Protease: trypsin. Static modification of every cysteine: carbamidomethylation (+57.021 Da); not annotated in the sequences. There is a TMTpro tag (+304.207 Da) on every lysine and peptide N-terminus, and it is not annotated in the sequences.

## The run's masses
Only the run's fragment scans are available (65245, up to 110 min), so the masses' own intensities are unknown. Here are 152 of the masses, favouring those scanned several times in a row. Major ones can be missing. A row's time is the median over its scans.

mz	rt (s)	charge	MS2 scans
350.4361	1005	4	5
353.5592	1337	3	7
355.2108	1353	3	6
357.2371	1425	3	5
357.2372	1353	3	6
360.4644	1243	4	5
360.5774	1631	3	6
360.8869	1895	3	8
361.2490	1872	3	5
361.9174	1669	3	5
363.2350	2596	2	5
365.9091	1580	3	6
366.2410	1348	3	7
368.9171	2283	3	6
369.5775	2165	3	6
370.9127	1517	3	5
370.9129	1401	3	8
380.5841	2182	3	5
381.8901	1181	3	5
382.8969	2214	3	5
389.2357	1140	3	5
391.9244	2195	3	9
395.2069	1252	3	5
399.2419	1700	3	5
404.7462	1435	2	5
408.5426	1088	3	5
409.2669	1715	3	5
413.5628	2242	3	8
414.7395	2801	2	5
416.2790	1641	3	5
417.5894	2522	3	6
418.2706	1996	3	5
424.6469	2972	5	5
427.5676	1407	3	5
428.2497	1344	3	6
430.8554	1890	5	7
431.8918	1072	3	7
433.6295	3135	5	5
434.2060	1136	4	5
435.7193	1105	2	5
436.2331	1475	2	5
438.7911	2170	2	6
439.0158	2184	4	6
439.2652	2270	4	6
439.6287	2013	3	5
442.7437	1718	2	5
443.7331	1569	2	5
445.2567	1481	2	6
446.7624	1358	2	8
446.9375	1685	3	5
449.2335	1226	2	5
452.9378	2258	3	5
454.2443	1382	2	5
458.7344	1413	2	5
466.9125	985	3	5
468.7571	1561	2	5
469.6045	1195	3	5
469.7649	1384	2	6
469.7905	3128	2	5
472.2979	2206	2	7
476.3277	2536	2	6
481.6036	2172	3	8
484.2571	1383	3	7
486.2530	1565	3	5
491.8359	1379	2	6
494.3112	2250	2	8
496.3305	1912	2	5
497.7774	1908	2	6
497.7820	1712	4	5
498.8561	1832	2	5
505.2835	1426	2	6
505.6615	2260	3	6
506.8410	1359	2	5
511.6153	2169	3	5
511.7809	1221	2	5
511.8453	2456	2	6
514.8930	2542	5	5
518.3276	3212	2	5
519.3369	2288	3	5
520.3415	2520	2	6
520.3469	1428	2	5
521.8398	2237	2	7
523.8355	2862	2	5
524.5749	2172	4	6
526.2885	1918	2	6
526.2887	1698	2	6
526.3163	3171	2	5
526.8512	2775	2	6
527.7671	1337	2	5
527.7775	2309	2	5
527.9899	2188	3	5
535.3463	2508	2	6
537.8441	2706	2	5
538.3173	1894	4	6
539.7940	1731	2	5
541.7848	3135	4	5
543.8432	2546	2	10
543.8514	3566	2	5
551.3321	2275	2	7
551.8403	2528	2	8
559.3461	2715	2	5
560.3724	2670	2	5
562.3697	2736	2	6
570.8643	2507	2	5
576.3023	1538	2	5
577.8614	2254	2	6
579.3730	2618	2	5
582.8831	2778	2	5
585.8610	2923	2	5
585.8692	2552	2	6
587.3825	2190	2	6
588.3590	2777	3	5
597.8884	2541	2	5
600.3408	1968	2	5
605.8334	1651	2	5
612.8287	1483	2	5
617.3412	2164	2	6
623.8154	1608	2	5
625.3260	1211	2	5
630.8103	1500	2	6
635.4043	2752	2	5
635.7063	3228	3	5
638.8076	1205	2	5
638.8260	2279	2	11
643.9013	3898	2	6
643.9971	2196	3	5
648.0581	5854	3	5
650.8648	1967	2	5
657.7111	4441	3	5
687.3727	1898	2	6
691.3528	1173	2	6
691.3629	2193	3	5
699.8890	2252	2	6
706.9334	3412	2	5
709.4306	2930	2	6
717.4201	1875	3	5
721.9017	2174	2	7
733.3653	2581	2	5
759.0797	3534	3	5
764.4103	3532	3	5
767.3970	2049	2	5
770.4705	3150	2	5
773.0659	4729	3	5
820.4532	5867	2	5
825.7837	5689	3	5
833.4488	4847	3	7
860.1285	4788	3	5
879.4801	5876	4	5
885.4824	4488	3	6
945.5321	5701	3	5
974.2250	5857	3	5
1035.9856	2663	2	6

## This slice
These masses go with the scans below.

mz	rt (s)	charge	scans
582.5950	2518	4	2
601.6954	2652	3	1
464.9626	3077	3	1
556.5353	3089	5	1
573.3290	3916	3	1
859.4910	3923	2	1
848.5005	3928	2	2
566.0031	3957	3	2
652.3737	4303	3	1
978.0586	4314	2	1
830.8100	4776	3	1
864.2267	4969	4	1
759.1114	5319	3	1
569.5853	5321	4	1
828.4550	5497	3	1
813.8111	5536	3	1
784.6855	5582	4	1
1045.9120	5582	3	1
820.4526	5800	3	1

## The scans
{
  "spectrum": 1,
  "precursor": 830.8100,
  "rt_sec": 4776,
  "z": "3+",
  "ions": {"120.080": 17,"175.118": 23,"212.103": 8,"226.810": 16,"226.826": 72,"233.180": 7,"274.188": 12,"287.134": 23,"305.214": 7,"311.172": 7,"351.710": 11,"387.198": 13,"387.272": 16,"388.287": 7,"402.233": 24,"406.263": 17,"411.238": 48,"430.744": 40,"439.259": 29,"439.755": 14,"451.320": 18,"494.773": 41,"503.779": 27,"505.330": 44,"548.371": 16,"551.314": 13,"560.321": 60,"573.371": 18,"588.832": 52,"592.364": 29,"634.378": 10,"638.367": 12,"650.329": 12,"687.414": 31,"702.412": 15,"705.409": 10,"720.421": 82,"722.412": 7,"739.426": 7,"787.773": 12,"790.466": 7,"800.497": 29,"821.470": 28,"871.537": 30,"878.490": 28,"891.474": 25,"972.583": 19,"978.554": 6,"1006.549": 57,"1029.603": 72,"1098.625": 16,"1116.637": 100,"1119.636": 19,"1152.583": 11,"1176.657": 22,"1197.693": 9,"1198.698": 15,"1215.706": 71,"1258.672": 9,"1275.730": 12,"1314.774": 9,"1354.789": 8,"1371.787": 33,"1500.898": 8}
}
Leading candidate: TVSQTGQLGVVSGTAINSVLVR (almost certain, 99%)
Annotated peaks: 1116.637 (y11), 720.421 (b4), 1029.603 (y10), 1215.706 (y12), 1006.549 (b7), 505.330 (b2), 1371.787 (y14), 687.414 (y6), 871.537 (y8), 800.497 (y7), 592.364 (b3), 878.490 (b6), 821.470 (b5), 175.118 (y1), 287.134 (QTG internal), 1176.657 (b9), 972.583 (y9), 1119.636 (b8), 573.371 (y5), 406.263 (b1), 1098.625 (y11-H2O), 387.272 (y3), 702.412 (b4-H2O), 1275.730 (b10), 274.188 (y2), 1197.693 (y12-H2O), 1314.774 (y13), 305.214 (tag ion), 978.554 (a7)

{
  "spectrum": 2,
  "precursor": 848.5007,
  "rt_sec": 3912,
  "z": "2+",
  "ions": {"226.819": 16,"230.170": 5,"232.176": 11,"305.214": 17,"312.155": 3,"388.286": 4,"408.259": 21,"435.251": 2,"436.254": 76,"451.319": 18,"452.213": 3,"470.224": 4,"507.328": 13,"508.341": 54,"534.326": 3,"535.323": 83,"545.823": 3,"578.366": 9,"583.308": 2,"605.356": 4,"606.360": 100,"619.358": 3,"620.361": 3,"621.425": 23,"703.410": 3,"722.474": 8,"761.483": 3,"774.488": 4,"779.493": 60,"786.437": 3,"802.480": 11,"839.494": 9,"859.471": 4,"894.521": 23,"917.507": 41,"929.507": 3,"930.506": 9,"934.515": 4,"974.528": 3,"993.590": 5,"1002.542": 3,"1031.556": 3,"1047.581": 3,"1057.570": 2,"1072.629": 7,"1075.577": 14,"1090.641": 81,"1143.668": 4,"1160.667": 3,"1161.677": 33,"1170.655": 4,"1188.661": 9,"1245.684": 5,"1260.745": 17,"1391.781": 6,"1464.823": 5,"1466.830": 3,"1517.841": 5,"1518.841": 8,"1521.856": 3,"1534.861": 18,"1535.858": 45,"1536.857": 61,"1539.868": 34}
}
Leading candidate: MVAPVDGTIGK (almost certain, 99%)
Annotated peaks: 606.360 (b3), 535.323 (b2), 1090.641 (y8), 436.254 (b1), 779.493 (y5), 508.341 (y2), 917.507 (b6), 1161.677 (y9), 621.425 (y3), 894.521 (y6), 408.259 (a1), 451.319 (y1), 305.214 (tag ion), 1260.745 (y10), 1075.577 (b8), 507.328 (a2), 802.480 (b5), 839.494 (parent-H2O++), 1188.661 (b9), 578.366 (a3), 722.474 (y4), 1072.629 (y8-H2O), 993.590 (y7), 1245.684 (b10), 774.488 (a5), 1170.655 (b9-H2O), 470.224 (PVDGT internal), 1143.668 (y9-H2O), 974.528 (b7), 703.410 (b4), 761.483 (y5-H2O), 312.155 (PVD internal), 545.823 (y8++), 1160.667 (a9), 1047.581 (a8), 583.308 (PVDGTI internal), 1057.570 (b8-H2O)

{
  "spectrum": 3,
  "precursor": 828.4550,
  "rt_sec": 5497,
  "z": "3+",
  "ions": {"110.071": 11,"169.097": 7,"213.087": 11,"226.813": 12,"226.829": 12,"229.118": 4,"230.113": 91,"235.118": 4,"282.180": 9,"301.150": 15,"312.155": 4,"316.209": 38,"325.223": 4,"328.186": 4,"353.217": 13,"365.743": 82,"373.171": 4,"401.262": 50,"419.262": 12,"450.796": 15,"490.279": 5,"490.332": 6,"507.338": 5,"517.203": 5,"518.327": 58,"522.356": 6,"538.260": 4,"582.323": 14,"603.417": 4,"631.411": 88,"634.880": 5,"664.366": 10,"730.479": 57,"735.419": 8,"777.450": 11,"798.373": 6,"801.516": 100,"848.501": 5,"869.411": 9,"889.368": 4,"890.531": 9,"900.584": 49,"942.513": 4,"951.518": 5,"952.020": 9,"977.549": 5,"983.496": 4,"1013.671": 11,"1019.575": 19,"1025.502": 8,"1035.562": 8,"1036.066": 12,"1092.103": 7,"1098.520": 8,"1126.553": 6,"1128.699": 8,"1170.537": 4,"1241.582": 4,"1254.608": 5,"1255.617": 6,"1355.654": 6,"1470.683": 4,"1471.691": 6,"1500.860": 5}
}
Leading candidate: NVIVAVIDTGVDYTHPALAPN (almost certain, 99%)
Annotated peaks: 801.516 (b5), 230.113 (y2), 631.411 (b3), 518.327 (b2), 730.479 (b4), 900.584 (b6), 301.150 (y3), 582.323 (y6), 353.217 (PALA internal), 1036.066 (b17++ iso1), 419.262 (b1), 110.071 (immonium H), 1013.671 (b7), 213.087 (y2-NH3), 282.180 (PAL internal), 952.020 (b15++ iso1), 1098.520 (y10), 1035.562 (b17++), 1128.699 (b8), 169.097 (PA internal), 1092.103 (b18++), 490.332 (a2), 1355.654 (y13), 1471.691 (y14 iso1), 1255.617 (y12 iso1), 1500.860 (b12), 951.518 (b15++), 517.203 (DYTH internal), 1254.608 (y12), 603.417 (a3), 1470.683 (y14), 328.186 (VID internal), 983.496 (y9), 942.513 (b15-H2O++), 229.118 (ID internal), 235.118 (HP internal), 373.171 (DTGV internal)

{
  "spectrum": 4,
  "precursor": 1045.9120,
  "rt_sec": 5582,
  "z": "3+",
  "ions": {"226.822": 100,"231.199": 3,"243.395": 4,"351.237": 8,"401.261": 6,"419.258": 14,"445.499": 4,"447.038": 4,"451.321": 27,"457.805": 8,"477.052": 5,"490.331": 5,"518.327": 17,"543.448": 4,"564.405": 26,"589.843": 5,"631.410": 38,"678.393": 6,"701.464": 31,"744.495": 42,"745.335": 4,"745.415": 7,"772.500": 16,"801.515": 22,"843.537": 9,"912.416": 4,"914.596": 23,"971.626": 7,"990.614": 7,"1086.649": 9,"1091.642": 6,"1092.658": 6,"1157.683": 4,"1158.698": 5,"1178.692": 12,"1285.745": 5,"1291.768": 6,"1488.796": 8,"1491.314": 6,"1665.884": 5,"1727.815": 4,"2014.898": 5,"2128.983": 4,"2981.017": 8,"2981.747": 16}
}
Leading candidate: NVLIGIGDAQSVDEELSTFAAHLK (almost certain, 99%)
Annotated peaks: 744.495 (b4), 631.410 (b3), 701.464 (y3), 451.321 (y1), 564.405 (y2), 914.596 (b6), 801.515 (b5), 518.327 (b2), 772.500 (y4), 419.258 (b1), 1178.692 (y8), 1086.649 (b8), 843.537 (y5), 351.237 (y3++), 990.614 (y6), 971.626 (b7), 1291.768 (y9), 490.331 (a2), 589.843 (y8++), 1285.745 (b10), 1157.683 (b9)

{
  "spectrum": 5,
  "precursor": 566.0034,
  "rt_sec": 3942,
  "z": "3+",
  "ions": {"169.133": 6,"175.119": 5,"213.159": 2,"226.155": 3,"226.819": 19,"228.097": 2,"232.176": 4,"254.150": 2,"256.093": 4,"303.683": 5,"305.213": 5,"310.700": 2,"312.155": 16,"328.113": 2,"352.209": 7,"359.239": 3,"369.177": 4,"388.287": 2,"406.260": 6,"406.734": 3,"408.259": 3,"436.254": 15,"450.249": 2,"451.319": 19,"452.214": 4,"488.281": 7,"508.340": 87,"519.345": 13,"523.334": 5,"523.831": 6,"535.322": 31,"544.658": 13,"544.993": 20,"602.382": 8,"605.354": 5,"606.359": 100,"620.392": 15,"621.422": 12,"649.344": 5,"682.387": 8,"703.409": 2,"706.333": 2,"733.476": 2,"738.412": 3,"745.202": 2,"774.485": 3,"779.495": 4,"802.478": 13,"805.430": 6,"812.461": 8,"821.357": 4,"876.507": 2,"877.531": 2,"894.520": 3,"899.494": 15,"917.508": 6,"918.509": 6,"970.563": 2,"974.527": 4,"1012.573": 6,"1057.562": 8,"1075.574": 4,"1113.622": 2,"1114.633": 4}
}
The same neutral mass as scan 2, in a different charge state. The peaks in common include that scan's b6, b7, b8, y1, y2, y3, y5 and y6.
Leading candidate: MVAPVDGTIGK (almost certain, 99%)
Annotated peaks: 606.359 (b3), 508.340 (y2), 535.322 (b2), 451.319 (y1), 312.155 (PVD internal), 899.494 (b6-H2O), 436.254 (b1), 802.478 (b5), 621.422 (y3), 1057.562 (b8-H2O), 918.509 (b6 iso1), 917.508 (b6), 305.213 (tag ion), 369.177 (PVDG internal), 1075.574 (b8), 779.495 (y5), 974.527 (b7), 894.520 (y6), 774.485 (a5), 408.259 (a1), 876.507 (y6-H2O), 703.409 (b4)

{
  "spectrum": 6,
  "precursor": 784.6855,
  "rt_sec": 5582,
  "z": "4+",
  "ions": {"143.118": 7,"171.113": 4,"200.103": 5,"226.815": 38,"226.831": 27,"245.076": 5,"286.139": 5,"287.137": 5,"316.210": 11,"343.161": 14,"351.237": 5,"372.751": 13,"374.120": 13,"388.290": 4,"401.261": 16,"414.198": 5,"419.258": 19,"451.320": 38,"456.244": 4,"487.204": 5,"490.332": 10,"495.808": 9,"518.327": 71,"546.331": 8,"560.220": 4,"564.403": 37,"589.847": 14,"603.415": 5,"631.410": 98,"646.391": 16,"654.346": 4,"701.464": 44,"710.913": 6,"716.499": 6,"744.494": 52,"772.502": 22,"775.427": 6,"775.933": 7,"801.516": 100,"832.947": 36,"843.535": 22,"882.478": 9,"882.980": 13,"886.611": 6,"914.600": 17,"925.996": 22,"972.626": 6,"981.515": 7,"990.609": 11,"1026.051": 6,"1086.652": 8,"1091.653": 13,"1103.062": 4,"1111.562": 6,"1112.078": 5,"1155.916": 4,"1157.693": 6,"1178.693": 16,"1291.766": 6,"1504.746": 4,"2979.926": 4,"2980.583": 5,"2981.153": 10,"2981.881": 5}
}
Same neutral mass as scan 4, in a different charge state and at about the same time. The peaks in common include that scan's y3, y3++, y4, y5, y6, y8, y8++ and y9.
Leading candidate: NVLIGIGDAQSVDEELSTFAAHLK (almost certain, 99%)
Annotated peaks: 801.516 (b5), 631.410 (b3), 518.327 (b2), 744.494 (b4), 701.464 (y3), 451.320 (y1), 564.403 (y2), 832.947 (y12++), 925.996 (y14++), 772.502 (y4), 843.535 (y5), 419.258 (b1), 914.600 (b6), 646.391 (y9++), 1178.693 (y8), 589.847 (y8++), 343.161 (GIGD internal), 882.980 (y13++ iso1), 1091.653 (y7), 374.120 (DEE internal), 990.609 (y6), 490.332 (a2), 495.808 (y6++), 882.478 (y13++), 546.331 (y7++), 1086.652 (b8), 143.118 (IG-CO internal), 775.933 (y11++ iso1), 981.515 (y15-NH3++), 710.913 (y10++), 1157.693 (b9), 1291.766 (y9), 775.427 (y11++), 1111.562 (y18++), 886.611 (a6), 716.499 (a4), 245.076 (DE internal), 351.237 (y3++), 603.415 (a3), 487.204 (DEEL internal), 200.103 (AQ internal), 286.139 (IGD internal), 287.137 (AQS internal), 171.113 (IG internal), 1103.062 (y18-NH3++)

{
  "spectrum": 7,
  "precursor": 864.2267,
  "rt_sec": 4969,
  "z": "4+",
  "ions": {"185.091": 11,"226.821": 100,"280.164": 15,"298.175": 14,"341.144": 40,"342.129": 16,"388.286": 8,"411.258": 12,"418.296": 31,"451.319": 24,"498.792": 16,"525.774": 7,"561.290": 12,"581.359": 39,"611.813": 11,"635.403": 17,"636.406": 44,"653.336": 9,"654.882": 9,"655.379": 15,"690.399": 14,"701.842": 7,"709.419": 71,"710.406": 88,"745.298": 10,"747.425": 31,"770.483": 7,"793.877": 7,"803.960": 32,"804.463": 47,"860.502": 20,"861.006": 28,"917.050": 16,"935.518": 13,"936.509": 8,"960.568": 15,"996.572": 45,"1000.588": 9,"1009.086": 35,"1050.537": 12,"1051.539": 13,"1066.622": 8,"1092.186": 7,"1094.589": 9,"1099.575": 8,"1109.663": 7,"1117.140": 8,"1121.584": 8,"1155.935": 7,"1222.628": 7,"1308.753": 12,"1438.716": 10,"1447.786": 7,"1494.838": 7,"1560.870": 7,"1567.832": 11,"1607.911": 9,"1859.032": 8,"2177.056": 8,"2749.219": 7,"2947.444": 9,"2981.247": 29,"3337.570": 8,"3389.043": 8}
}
Leading candidate: LYQPQ[+0.9840]DATTNPSLILNAAQIPEYRK (about even, 55%); or LYQ[+0.9840]PQDATTNPSLILNAAQIPEYRK (about even, 45%)
Annotated peaks (top candidate): 709.419 (b3), 804.463 (y11++ iso1), 996.572 (y5), 581.359 (b2), 1009.086 (y15++), 803.960 (y11++), 418.296 (b1), 747.425 (y10++), 861.006 (y12++ iso1), 451.319 (y1), 860.502 (y12++), 917.050 (y13++), 498.792 (y5++), 342.129 (PQ[+0.9840]D internal), 960.568 (y14++), 280.164 (PSL-H2O internal), 690.399 (y9++), 298.175 (PSL internal), 935.518 (b5), 1051.539 (b6 iso1), 1050.537 (b6), 411.258 (PSLI internal), 1308.753 (y8), 654.882 (y8++), 1000.588 (y15-NH3++), 1121.584 (b7), 1109.663 (y6), 1222.628 (b8), 770.483 (y3)

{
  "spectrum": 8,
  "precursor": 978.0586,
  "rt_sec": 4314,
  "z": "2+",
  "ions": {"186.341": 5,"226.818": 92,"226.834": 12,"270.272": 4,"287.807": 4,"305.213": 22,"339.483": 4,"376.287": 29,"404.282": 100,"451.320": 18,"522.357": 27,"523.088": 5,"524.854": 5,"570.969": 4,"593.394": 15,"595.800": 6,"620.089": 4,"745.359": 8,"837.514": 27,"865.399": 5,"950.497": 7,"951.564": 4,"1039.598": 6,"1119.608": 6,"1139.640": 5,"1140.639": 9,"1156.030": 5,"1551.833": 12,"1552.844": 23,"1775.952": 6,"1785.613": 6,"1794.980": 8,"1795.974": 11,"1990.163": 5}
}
Leading candidate: VPTVDTSNPFAAK (almost certain, 99%)
Annotated peaks: 404.282 (b1), 376.287 (a1), 522.357 (y2), 837.514 (y5), 305.213 (tag ion), 451.320 (y1), 593.394 (y3), 1551.833 (y12), 1139.640 (y8), 951.564 (y6)

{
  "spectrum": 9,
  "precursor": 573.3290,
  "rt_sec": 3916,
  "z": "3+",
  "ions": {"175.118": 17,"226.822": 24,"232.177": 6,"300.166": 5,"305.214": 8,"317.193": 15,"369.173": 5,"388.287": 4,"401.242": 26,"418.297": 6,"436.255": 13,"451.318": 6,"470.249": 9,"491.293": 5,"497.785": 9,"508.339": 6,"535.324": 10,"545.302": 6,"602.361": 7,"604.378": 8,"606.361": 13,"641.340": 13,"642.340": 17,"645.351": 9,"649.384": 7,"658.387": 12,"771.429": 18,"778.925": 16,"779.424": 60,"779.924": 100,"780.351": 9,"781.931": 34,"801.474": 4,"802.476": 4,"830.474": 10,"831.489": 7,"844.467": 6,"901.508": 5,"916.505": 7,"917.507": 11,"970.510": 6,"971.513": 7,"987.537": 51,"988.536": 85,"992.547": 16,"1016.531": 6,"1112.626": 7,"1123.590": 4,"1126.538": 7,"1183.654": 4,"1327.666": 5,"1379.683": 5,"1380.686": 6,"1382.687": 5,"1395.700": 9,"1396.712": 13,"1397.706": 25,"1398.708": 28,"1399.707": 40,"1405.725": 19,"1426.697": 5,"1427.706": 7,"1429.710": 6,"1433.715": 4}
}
Leading candidate: unidentified

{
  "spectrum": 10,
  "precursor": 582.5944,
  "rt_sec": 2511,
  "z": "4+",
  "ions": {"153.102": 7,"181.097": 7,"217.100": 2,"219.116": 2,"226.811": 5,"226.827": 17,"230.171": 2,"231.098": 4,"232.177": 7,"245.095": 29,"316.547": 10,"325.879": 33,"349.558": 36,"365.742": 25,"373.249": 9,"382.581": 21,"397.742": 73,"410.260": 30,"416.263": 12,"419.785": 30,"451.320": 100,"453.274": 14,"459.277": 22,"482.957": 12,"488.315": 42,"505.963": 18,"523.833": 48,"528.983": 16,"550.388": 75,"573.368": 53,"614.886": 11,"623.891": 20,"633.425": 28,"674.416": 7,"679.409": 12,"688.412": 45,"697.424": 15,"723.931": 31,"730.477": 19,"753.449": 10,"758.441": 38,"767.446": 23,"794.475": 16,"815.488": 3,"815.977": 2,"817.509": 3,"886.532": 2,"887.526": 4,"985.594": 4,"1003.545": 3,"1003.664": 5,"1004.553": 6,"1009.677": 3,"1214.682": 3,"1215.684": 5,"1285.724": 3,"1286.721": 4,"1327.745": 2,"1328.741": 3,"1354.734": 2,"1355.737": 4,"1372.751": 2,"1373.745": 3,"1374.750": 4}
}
Leading candidate: TKHAVTEASPM[+15.9949]VK (almost certain, 99%)
Annotated peaks: 451.320 (y1), 550.388 (y2), 397.742 (y4++), 573.368 (b5++), 523.833 (b4++), 688.412 (b7++), 488.315 (b3++), 758.441 (b9-H2O++), 349.558 (b4+++), 325.879 (b3+++), 723.931 (b8++), 419.785 (b2++), 245.095 (PM[+15.9949] internal), 633.425 (y3-CH4SO), 365.742 (y4-CH4SO++), 767.446 (b9++), 459.277 (b7+++), 382.581 (b5+++), 623.891 (b6++), 730.477 (y4-CH4SO), 794.475 (y4), 697.424 (y3), 416.263 (b6+++), 482.957 (b8+++), 679.409 (b7-H2O++), 614.886 (b6-H2O++), 231.098 (TE internal), 817.509 (y5-CH4SO), 217.100 (PM[+15.9949]-CO internal), 815.977 (b10++)

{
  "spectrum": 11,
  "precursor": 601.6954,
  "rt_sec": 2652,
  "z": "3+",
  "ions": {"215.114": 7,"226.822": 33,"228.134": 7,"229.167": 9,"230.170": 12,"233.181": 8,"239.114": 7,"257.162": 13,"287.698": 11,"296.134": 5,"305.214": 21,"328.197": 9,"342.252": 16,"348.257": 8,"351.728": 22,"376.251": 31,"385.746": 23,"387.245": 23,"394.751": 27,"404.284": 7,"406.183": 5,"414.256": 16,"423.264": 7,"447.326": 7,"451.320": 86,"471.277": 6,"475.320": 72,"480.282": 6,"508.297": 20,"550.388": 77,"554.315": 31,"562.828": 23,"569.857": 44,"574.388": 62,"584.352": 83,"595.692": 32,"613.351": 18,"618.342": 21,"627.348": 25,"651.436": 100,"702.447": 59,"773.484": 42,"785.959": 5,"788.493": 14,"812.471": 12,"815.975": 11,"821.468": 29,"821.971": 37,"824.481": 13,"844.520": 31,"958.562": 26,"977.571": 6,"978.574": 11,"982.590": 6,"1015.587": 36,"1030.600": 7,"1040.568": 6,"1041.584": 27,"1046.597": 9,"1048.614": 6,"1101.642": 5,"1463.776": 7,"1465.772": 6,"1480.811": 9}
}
Leading candidate: AVVQAANGHTVK (almost certain, 99%)
Annotated peaks: 651.436 (y3), 451.320 (y1), 550.388 (y2), 475.320 (b2), 574.388 (b3), 702.447 (b4), 773.484 (b5), 1015.587 (b8), 595.692 (parent-H2O+++), 376.251 (b1), 844.520 (b6), 394.751 (y4++), 958.562 (b7), 627.348 (b10++), 385.746 (y4-H2O++), 618.342 (b10-H2O++), 305.214 (tag ion), 414.256 (y5-H2O++), 788.493 (y4), 348.257 (a1), 239.114 (HT internal), 1030.600 (y7), 228.134 (VQ internal), 447.326 (a2), 423.264 (y5++), 480.282 (y6++), 471.277 (y6-H2O++), 1101.642 (y8), 296.134 (GHT internal)

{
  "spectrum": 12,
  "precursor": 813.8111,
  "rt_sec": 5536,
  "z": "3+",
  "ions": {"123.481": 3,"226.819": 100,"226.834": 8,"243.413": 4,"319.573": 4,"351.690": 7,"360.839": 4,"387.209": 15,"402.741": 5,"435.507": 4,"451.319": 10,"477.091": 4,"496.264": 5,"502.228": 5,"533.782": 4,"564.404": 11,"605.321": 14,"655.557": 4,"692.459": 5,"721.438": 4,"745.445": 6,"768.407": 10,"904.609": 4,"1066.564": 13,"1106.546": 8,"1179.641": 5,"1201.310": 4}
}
Leading candidate: TITTTDELLNEVIQLK (highly likely, 90%)
Annotated peaks: 1066.564 (b7), 564.404 (y2), 451.319 (y1), 692.459 (y3), 1179.641 (b8), 721.438 (b4), 904.609 (y5)

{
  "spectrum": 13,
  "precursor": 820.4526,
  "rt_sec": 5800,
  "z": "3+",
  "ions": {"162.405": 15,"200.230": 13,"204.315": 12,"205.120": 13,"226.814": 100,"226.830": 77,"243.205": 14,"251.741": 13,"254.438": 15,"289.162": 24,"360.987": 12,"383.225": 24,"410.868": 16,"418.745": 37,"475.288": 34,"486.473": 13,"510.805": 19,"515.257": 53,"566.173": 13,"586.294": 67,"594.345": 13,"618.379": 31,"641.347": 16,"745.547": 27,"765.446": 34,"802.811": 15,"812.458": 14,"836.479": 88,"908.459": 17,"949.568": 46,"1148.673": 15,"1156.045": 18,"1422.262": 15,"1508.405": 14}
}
Leading candidate: EAIFALAQIEQELIAPENR (almost certain, 99%)
Annotated peaks: 836.479 (b5), 586.294 (y5), 515.257 (y4), 949.568 (b6), 765.446 (b4), 618.379 (b3), 289.162 (y2), 1148.673 (b8), 812.458 (y7)

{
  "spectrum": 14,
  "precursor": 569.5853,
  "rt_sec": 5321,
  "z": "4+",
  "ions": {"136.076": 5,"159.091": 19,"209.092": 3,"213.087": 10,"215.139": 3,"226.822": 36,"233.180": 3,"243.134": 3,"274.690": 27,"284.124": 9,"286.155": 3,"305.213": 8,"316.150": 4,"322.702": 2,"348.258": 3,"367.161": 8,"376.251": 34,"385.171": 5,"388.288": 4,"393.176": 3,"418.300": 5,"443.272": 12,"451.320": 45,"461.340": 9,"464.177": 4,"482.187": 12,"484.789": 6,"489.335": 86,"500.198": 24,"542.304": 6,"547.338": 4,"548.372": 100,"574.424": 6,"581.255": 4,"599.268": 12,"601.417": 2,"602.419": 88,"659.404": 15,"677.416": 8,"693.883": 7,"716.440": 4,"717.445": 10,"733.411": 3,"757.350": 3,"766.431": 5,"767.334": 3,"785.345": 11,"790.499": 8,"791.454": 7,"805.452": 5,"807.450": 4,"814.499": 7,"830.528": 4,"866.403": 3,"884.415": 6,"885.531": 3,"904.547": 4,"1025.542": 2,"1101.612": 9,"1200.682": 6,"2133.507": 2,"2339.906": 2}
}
Leading candidate: ALLPDATDVWVIEPK (almost certain, 99%)
Annotated peaks: 548.372 (y2), 602.419 (b3), 489.335 (b2), 451.320 (y1), 376.251 (b1), 274.690 (y2++), 500.198 (PDATD internal), 159.091 (immonium W), 659.404 (y3-H2O), 599.268 (PDATDV internal), 213.087 (PD internal), 284.124 (PDA internal), 461.340 (a2), 1101.612 (b8), 677.416 (y3), 305.213 (tag ion), 790.499 (y4), 814.499 (b5), 574.424 (a3), 1200.682 (b9), 385.171 (PDAT internal), 316.150 (TDV internal), 286.155 (VW internal), 885.531 (b6), 215.139 (IE-CO internal), 243.134 (IE internal), 348.258 (a1)

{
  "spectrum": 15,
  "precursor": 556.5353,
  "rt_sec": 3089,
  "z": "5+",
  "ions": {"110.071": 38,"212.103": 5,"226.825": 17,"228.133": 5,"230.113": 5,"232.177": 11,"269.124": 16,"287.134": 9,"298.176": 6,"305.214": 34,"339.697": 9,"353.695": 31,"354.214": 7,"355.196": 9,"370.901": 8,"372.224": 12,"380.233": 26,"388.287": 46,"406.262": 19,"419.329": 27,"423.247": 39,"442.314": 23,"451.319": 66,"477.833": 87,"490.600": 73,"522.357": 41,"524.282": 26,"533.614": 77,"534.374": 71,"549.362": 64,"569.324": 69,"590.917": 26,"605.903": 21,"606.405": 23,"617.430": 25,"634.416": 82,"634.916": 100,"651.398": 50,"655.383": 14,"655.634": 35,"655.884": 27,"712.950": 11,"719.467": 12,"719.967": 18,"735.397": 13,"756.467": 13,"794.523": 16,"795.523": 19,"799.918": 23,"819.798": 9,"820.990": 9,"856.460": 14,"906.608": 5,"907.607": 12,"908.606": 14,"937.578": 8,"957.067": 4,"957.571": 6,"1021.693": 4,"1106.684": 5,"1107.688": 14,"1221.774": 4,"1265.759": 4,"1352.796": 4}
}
Leading candidate: TYHKESDELIAKK (almost certain, 99%)
Annotated peaks: 477.833 (y3++), 533.614 (b8+++), 490.600 (b7+++), 534.374 (y4++), 569.324 (b2), 451.319 (y1), 423.247 (b5+++), 110.071 (immonium H), 305.214 (tag ion), 353.695 (b3++), 590.917 (y5++), 380.233 (b4+++), 617.430 (IAK internal), 442.314 (y2++), 799.918 (b8++), 406.262 (b1), 856.460 (b9++), 735.397 (b7++), 756.467 (y8++), 712.950 (y7++), 820.990 (y9++)

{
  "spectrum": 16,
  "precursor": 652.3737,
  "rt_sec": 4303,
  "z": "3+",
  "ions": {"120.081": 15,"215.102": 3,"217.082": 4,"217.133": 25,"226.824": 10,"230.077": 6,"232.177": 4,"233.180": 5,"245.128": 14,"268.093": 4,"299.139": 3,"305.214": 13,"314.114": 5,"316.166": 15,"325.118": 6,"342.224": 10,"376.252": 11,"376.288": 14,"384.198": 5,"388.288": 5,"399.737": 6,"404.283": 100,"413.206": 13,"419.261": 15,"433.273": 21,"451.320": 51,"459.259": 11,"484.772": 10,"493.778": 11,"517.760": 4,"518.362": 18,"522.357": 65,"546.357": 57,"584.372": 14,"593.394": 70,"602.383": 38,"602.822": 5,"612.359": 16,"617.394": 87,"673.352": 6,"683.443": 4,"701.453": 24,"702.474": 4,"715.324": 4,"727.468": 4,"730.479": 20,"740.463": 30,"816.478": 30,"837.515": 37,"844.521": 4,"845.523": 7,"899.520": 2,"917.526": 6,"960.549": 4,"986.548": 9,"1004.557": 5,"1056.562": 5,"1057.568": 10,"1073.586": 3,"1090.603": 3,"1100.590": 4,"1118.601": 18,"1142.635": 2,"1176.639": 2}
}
Same neutral mass as scan 8, in a different charge state and at about the same time. Recurring here: scan 8's b1, y1, y2, y3 and y5.
Leading candidate: VPTVDTSNPFAAK (almost certain, 99%)
Annotated peaks: 404.283 (b1), 593.394 (y3), 522.357 (y2), 451.320 (y1), 602.383 (b3), 837.515 (y5), 740.463 (y4), 816.478 (b5), 217.133 (PF-CO internal), 701.453 (b4), 1118.601 (b8), 120.081 (immonium F), 419.261 (y5++), 316.166 (PFA internal), 584.372 (b3-H2O), 376.288 (a1), 245.128 (PF internal), 413.206 (PTVD internal), 305.214 (tag ion), 986.548 (b7-H2O), 917.526 (b6), 1004.557 (b7), 217.082 (DT internal), 683.443 (b4-H2O), 1100.590 (b8-H2O), 1090.603 (a8), 215.102 (VD internal), 899.520 (b6-H2O)

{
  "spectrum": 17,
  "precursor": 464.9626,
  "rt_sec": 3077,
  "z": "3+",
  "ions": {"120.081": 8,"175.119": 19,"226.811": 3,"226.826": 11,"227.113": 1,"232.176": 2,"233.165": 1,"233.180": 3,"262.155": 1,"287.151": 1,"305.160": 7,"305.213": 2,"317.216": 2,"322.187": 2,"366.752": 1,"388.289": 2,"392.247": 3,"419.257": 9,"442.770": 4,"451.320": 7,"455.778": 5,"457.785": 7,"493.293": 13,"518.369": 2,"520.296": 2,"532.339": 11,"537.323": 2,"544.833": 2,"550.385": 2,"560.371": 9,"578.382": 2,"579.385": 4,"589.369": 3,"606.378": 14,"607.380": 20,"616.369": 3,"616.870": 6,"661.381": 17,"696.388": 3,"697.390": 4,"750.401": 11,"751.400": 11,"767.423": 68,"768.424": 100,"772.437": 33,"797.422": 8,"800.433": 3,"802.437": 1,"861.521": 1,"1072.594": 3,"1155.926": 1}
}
Leading candidate: NLEALPK (highly likely, 85%); or another sequence or form (less likely, 15%)
Annotated peaks: 661.381 (b3), 532.339 (b2), 419.257 (b1), 451.320 (y1), 305.213 (tag ion), 366.752 (y4++), 861.521 (y5)

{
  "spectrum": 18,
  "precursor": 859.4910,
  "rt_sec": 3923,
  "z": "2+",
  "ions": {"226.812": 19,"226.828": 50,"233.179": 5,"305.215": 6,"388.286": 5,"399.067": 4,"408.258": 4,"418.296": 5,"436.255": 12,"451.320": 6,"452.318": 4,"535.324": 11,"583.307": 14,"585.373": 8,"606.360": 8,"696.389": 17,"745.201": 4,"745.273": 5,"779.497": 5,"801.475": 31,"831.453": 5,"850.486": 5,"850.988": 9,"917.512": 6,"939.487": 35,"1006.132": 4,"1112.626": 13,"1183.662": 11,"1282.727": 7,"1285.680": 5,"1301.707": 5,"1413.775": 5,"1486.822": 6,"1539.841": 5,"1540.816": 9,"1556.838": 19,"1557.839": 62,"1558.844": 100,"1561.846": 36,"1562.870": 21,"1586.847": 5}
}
Against scan 5, this peptide measures about 21.98 Da heavier. Recurring here: that scan's b1, b2, b3, y1 and y5. Shifted by that mass: scan 5's b6 to 939.487.
Leading candidate: MVAPVDGTIGK with a sodium ion in place of a proton (+21.982 Da) (unlocalised) (highly likely, 90%)
Annotated peaks: 939.487 (b6), 1112.626 (y8), 436.255 (b1), 1183.662 (y9), 535.324 (b2), 850.988 (parent-NH3++), 606.360 (b3), 1282.727 (y10), 451.320 (y1), 305.215 (tag ion), 779.497 (y5), 850.486 (parent-H2O++), 408.258 (a1)

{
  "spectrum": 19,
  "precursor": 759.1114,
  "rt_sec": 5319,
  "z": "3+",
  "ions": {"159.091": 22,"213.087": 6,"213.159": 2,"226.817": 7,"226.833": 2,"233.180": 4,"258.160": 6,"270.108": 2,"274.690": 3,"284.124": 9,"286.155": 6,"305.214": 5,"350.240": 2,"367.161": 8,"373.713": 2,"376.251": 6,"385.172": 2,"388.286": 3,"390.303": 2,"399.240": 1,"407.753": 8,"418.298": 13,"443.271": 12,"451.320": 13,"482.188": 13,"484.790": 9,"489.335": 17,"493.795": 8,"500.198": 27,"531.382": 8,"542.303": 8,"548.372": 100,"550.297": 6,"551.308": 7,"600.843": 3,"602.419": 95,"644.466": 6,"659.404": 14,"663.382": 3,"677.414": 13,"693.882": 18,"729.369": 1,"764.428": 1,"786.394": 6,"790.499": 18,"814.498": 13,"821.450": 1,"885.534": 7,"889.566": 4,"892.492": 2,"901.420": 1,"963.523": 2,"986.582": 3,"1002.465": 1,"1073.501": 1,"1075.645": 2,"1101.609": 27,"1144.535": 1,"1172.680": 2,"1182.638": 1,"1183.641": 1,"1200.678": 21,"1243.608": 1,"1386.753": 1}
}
The same neutral mass as scan 14, at another charge and at about the same time. Shared peaks include that scan's b6, b8, b9, y1, y2, y2++, y3 and y4.
Leading candidate: ALLPDATDVWVIEPK (almost certain, 99%)
Annotated peaks: 548.372 (y2), 602.419 (b3), 1101.609 (b8), 500.198 (PDATD internal), 159.091 (immonium W), 1200.678 (b9), 790.499 (y4), 489.335 (b2), 659.404 (y3-H2O), 677.414 (y3), 451.320 (y1), 814.498 (b5), 284.124 (PDA internal), 885.534 (b6), 213.087 (PD internal), 376.251 (b1), 286.155 (VW internal), 258.160 (VW-CO internal), 305.214 (tag ion), 889.566 (y5), 274.690 (y2++), 986.582 (b7), 1075.645 (y6), 213.159 (VI internal), 385.172 (PDAT internal), 1172.680 (a9), 1386.753 (b10), 399.240 (WVI internal)

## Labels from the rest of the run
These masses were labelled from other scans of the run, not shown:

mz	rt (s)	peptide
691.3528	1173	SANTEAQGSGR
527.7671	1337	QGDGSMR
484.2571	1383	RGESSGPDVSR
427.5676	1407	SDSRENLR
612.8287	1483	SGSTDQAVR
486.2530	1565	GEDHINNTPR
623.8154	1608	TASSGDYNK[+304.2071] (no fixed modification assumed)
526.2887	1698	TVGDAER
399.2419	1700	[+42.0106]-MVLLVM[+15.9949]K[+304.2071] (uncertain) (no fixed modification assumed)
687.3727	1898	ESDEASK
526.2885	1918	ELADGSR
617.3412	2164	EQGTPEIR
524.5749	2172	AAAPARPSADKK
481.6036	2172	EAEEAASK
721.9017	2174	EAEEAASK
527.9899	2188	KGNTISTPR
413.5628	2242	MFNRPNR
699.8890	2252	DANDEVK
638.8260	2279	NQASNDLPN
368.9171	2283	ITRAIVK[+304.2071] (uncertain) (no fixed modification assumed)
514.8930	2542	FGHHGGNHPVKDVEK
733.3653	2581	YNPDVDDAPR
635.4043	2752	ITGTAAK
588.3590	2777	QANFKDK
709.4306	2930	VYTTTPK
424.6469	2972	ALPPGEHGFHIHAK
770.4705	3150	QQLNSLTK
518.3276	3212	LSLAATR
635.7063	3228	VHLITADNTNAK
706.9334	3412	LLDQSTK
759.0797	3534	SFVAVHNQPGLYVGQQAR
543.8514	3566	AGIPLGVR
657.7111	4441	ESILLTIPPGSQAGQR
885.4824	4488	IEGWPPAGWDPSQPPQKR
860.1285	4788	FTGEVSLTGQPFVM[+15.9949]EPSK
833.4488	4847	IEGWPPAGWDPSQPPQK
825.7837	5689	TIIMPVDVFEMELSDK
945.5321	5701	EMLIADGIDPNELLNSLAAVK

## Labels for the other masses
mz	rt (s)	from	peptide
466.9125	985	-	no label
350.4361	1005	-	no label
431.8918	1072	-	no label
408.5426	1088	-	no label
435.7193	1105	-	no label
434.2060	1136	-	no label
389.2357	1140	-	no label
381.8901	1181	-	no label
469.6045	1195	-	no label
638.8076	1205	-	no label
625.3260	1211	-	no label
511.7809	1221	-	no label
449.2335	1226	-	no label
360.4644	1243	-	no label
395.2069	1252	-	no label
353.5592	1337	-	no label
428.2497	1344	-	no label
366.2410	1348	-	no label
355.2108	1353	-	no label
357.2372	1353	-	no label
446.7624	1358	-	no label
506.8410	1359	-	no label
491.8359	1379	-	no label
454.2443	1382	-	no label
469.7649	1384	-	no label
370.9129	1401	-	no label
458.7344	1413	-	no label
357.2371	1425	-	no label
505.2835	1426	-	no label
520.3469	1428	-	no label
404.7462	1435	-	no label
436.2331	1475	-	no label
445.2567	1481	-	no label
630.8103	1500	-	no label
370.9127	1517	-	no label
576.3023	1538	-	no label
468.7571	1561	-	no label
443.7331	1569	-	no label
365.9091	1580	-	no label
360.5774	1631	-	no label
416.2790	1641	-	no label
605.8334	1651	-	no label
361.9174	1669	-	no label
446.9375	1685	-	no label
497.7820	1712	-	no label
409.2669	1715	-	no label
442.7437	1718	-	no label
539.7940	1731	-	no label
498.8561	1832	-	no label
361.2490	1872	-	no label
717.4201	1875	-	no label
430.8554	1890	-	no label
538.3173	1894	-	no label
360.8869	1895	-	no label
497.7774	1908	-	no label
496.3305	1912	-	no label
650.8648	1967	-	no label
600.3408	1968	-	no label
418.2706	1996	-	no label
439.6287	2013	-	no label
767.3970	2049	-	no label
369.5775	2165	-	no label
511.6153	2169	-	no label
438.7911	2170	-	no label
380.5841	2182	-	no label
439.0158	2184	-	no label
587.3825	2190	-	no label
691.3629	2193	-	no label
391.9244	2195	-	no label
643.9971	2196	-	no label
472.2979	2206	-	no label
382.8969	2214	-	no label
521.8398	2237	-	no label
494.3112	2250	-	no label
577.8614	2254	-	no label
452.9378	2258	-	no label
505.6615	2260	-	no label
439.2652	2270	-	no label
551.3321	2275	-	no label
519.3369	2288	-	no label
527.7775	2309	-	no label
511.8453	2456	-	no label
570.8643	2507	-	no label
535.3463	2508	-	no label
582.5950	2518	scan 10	TKHAVTEASPM[+15.9949]VK
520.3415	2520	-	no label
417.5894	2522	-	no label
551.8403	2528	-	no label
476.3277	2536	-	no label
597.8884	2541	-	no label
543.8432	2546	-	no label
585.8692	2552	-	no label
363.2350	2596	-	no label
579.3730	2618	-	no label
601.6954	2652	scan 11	AVVQAANGHTVK
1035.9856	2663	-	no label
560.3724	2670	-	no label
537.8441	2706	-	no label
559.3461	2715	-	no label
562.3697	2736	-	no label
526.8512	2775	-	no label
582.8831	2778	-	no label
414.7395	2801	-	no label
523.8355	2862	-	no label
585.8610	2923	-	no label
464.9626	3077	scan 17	NLEALPK
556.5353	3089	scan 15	TYHKESDELIAKK
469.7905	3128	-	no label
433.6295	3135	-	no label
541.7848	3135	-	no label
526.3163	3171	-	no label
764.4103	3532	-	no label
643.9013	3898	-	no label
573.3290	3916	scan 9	no label
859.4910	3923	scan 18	MVAPVDGTIGK, carrying a sodium ion in place of a proton (+21.982 Da) at an undetermined site
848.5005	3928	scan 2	MVAPVDGTIGK
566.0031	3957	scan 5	MVAPVDGTIGK
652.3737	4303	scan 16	VPTVDTSNPFAAK
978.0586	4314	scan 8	VPTVDTSNPFAAK
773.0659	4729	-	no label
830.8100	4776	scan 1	TVSQTGQLGVVSGTAINSVLVR
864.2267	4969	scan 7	LYQPQ[+0.9840]DATTNPSLILNAAQIPEYRK (site uncertain)
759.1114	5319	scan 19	ALLPDATDVWVIEPK
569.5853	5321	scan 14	ALLPDATDVWVIEPK
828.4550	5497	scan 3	NVIVAVIDTGVDYTHPALAPN
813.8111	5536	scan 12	TITTTDELLNEVIQLK
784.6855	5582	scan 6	NVLIGIGDAQSVDEELSTFAAHLK
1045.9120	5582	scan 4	NVLIGIGDAQSVDEELSTFAAHLK
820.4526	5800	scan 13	EAIFALAQIEQELIAPENR
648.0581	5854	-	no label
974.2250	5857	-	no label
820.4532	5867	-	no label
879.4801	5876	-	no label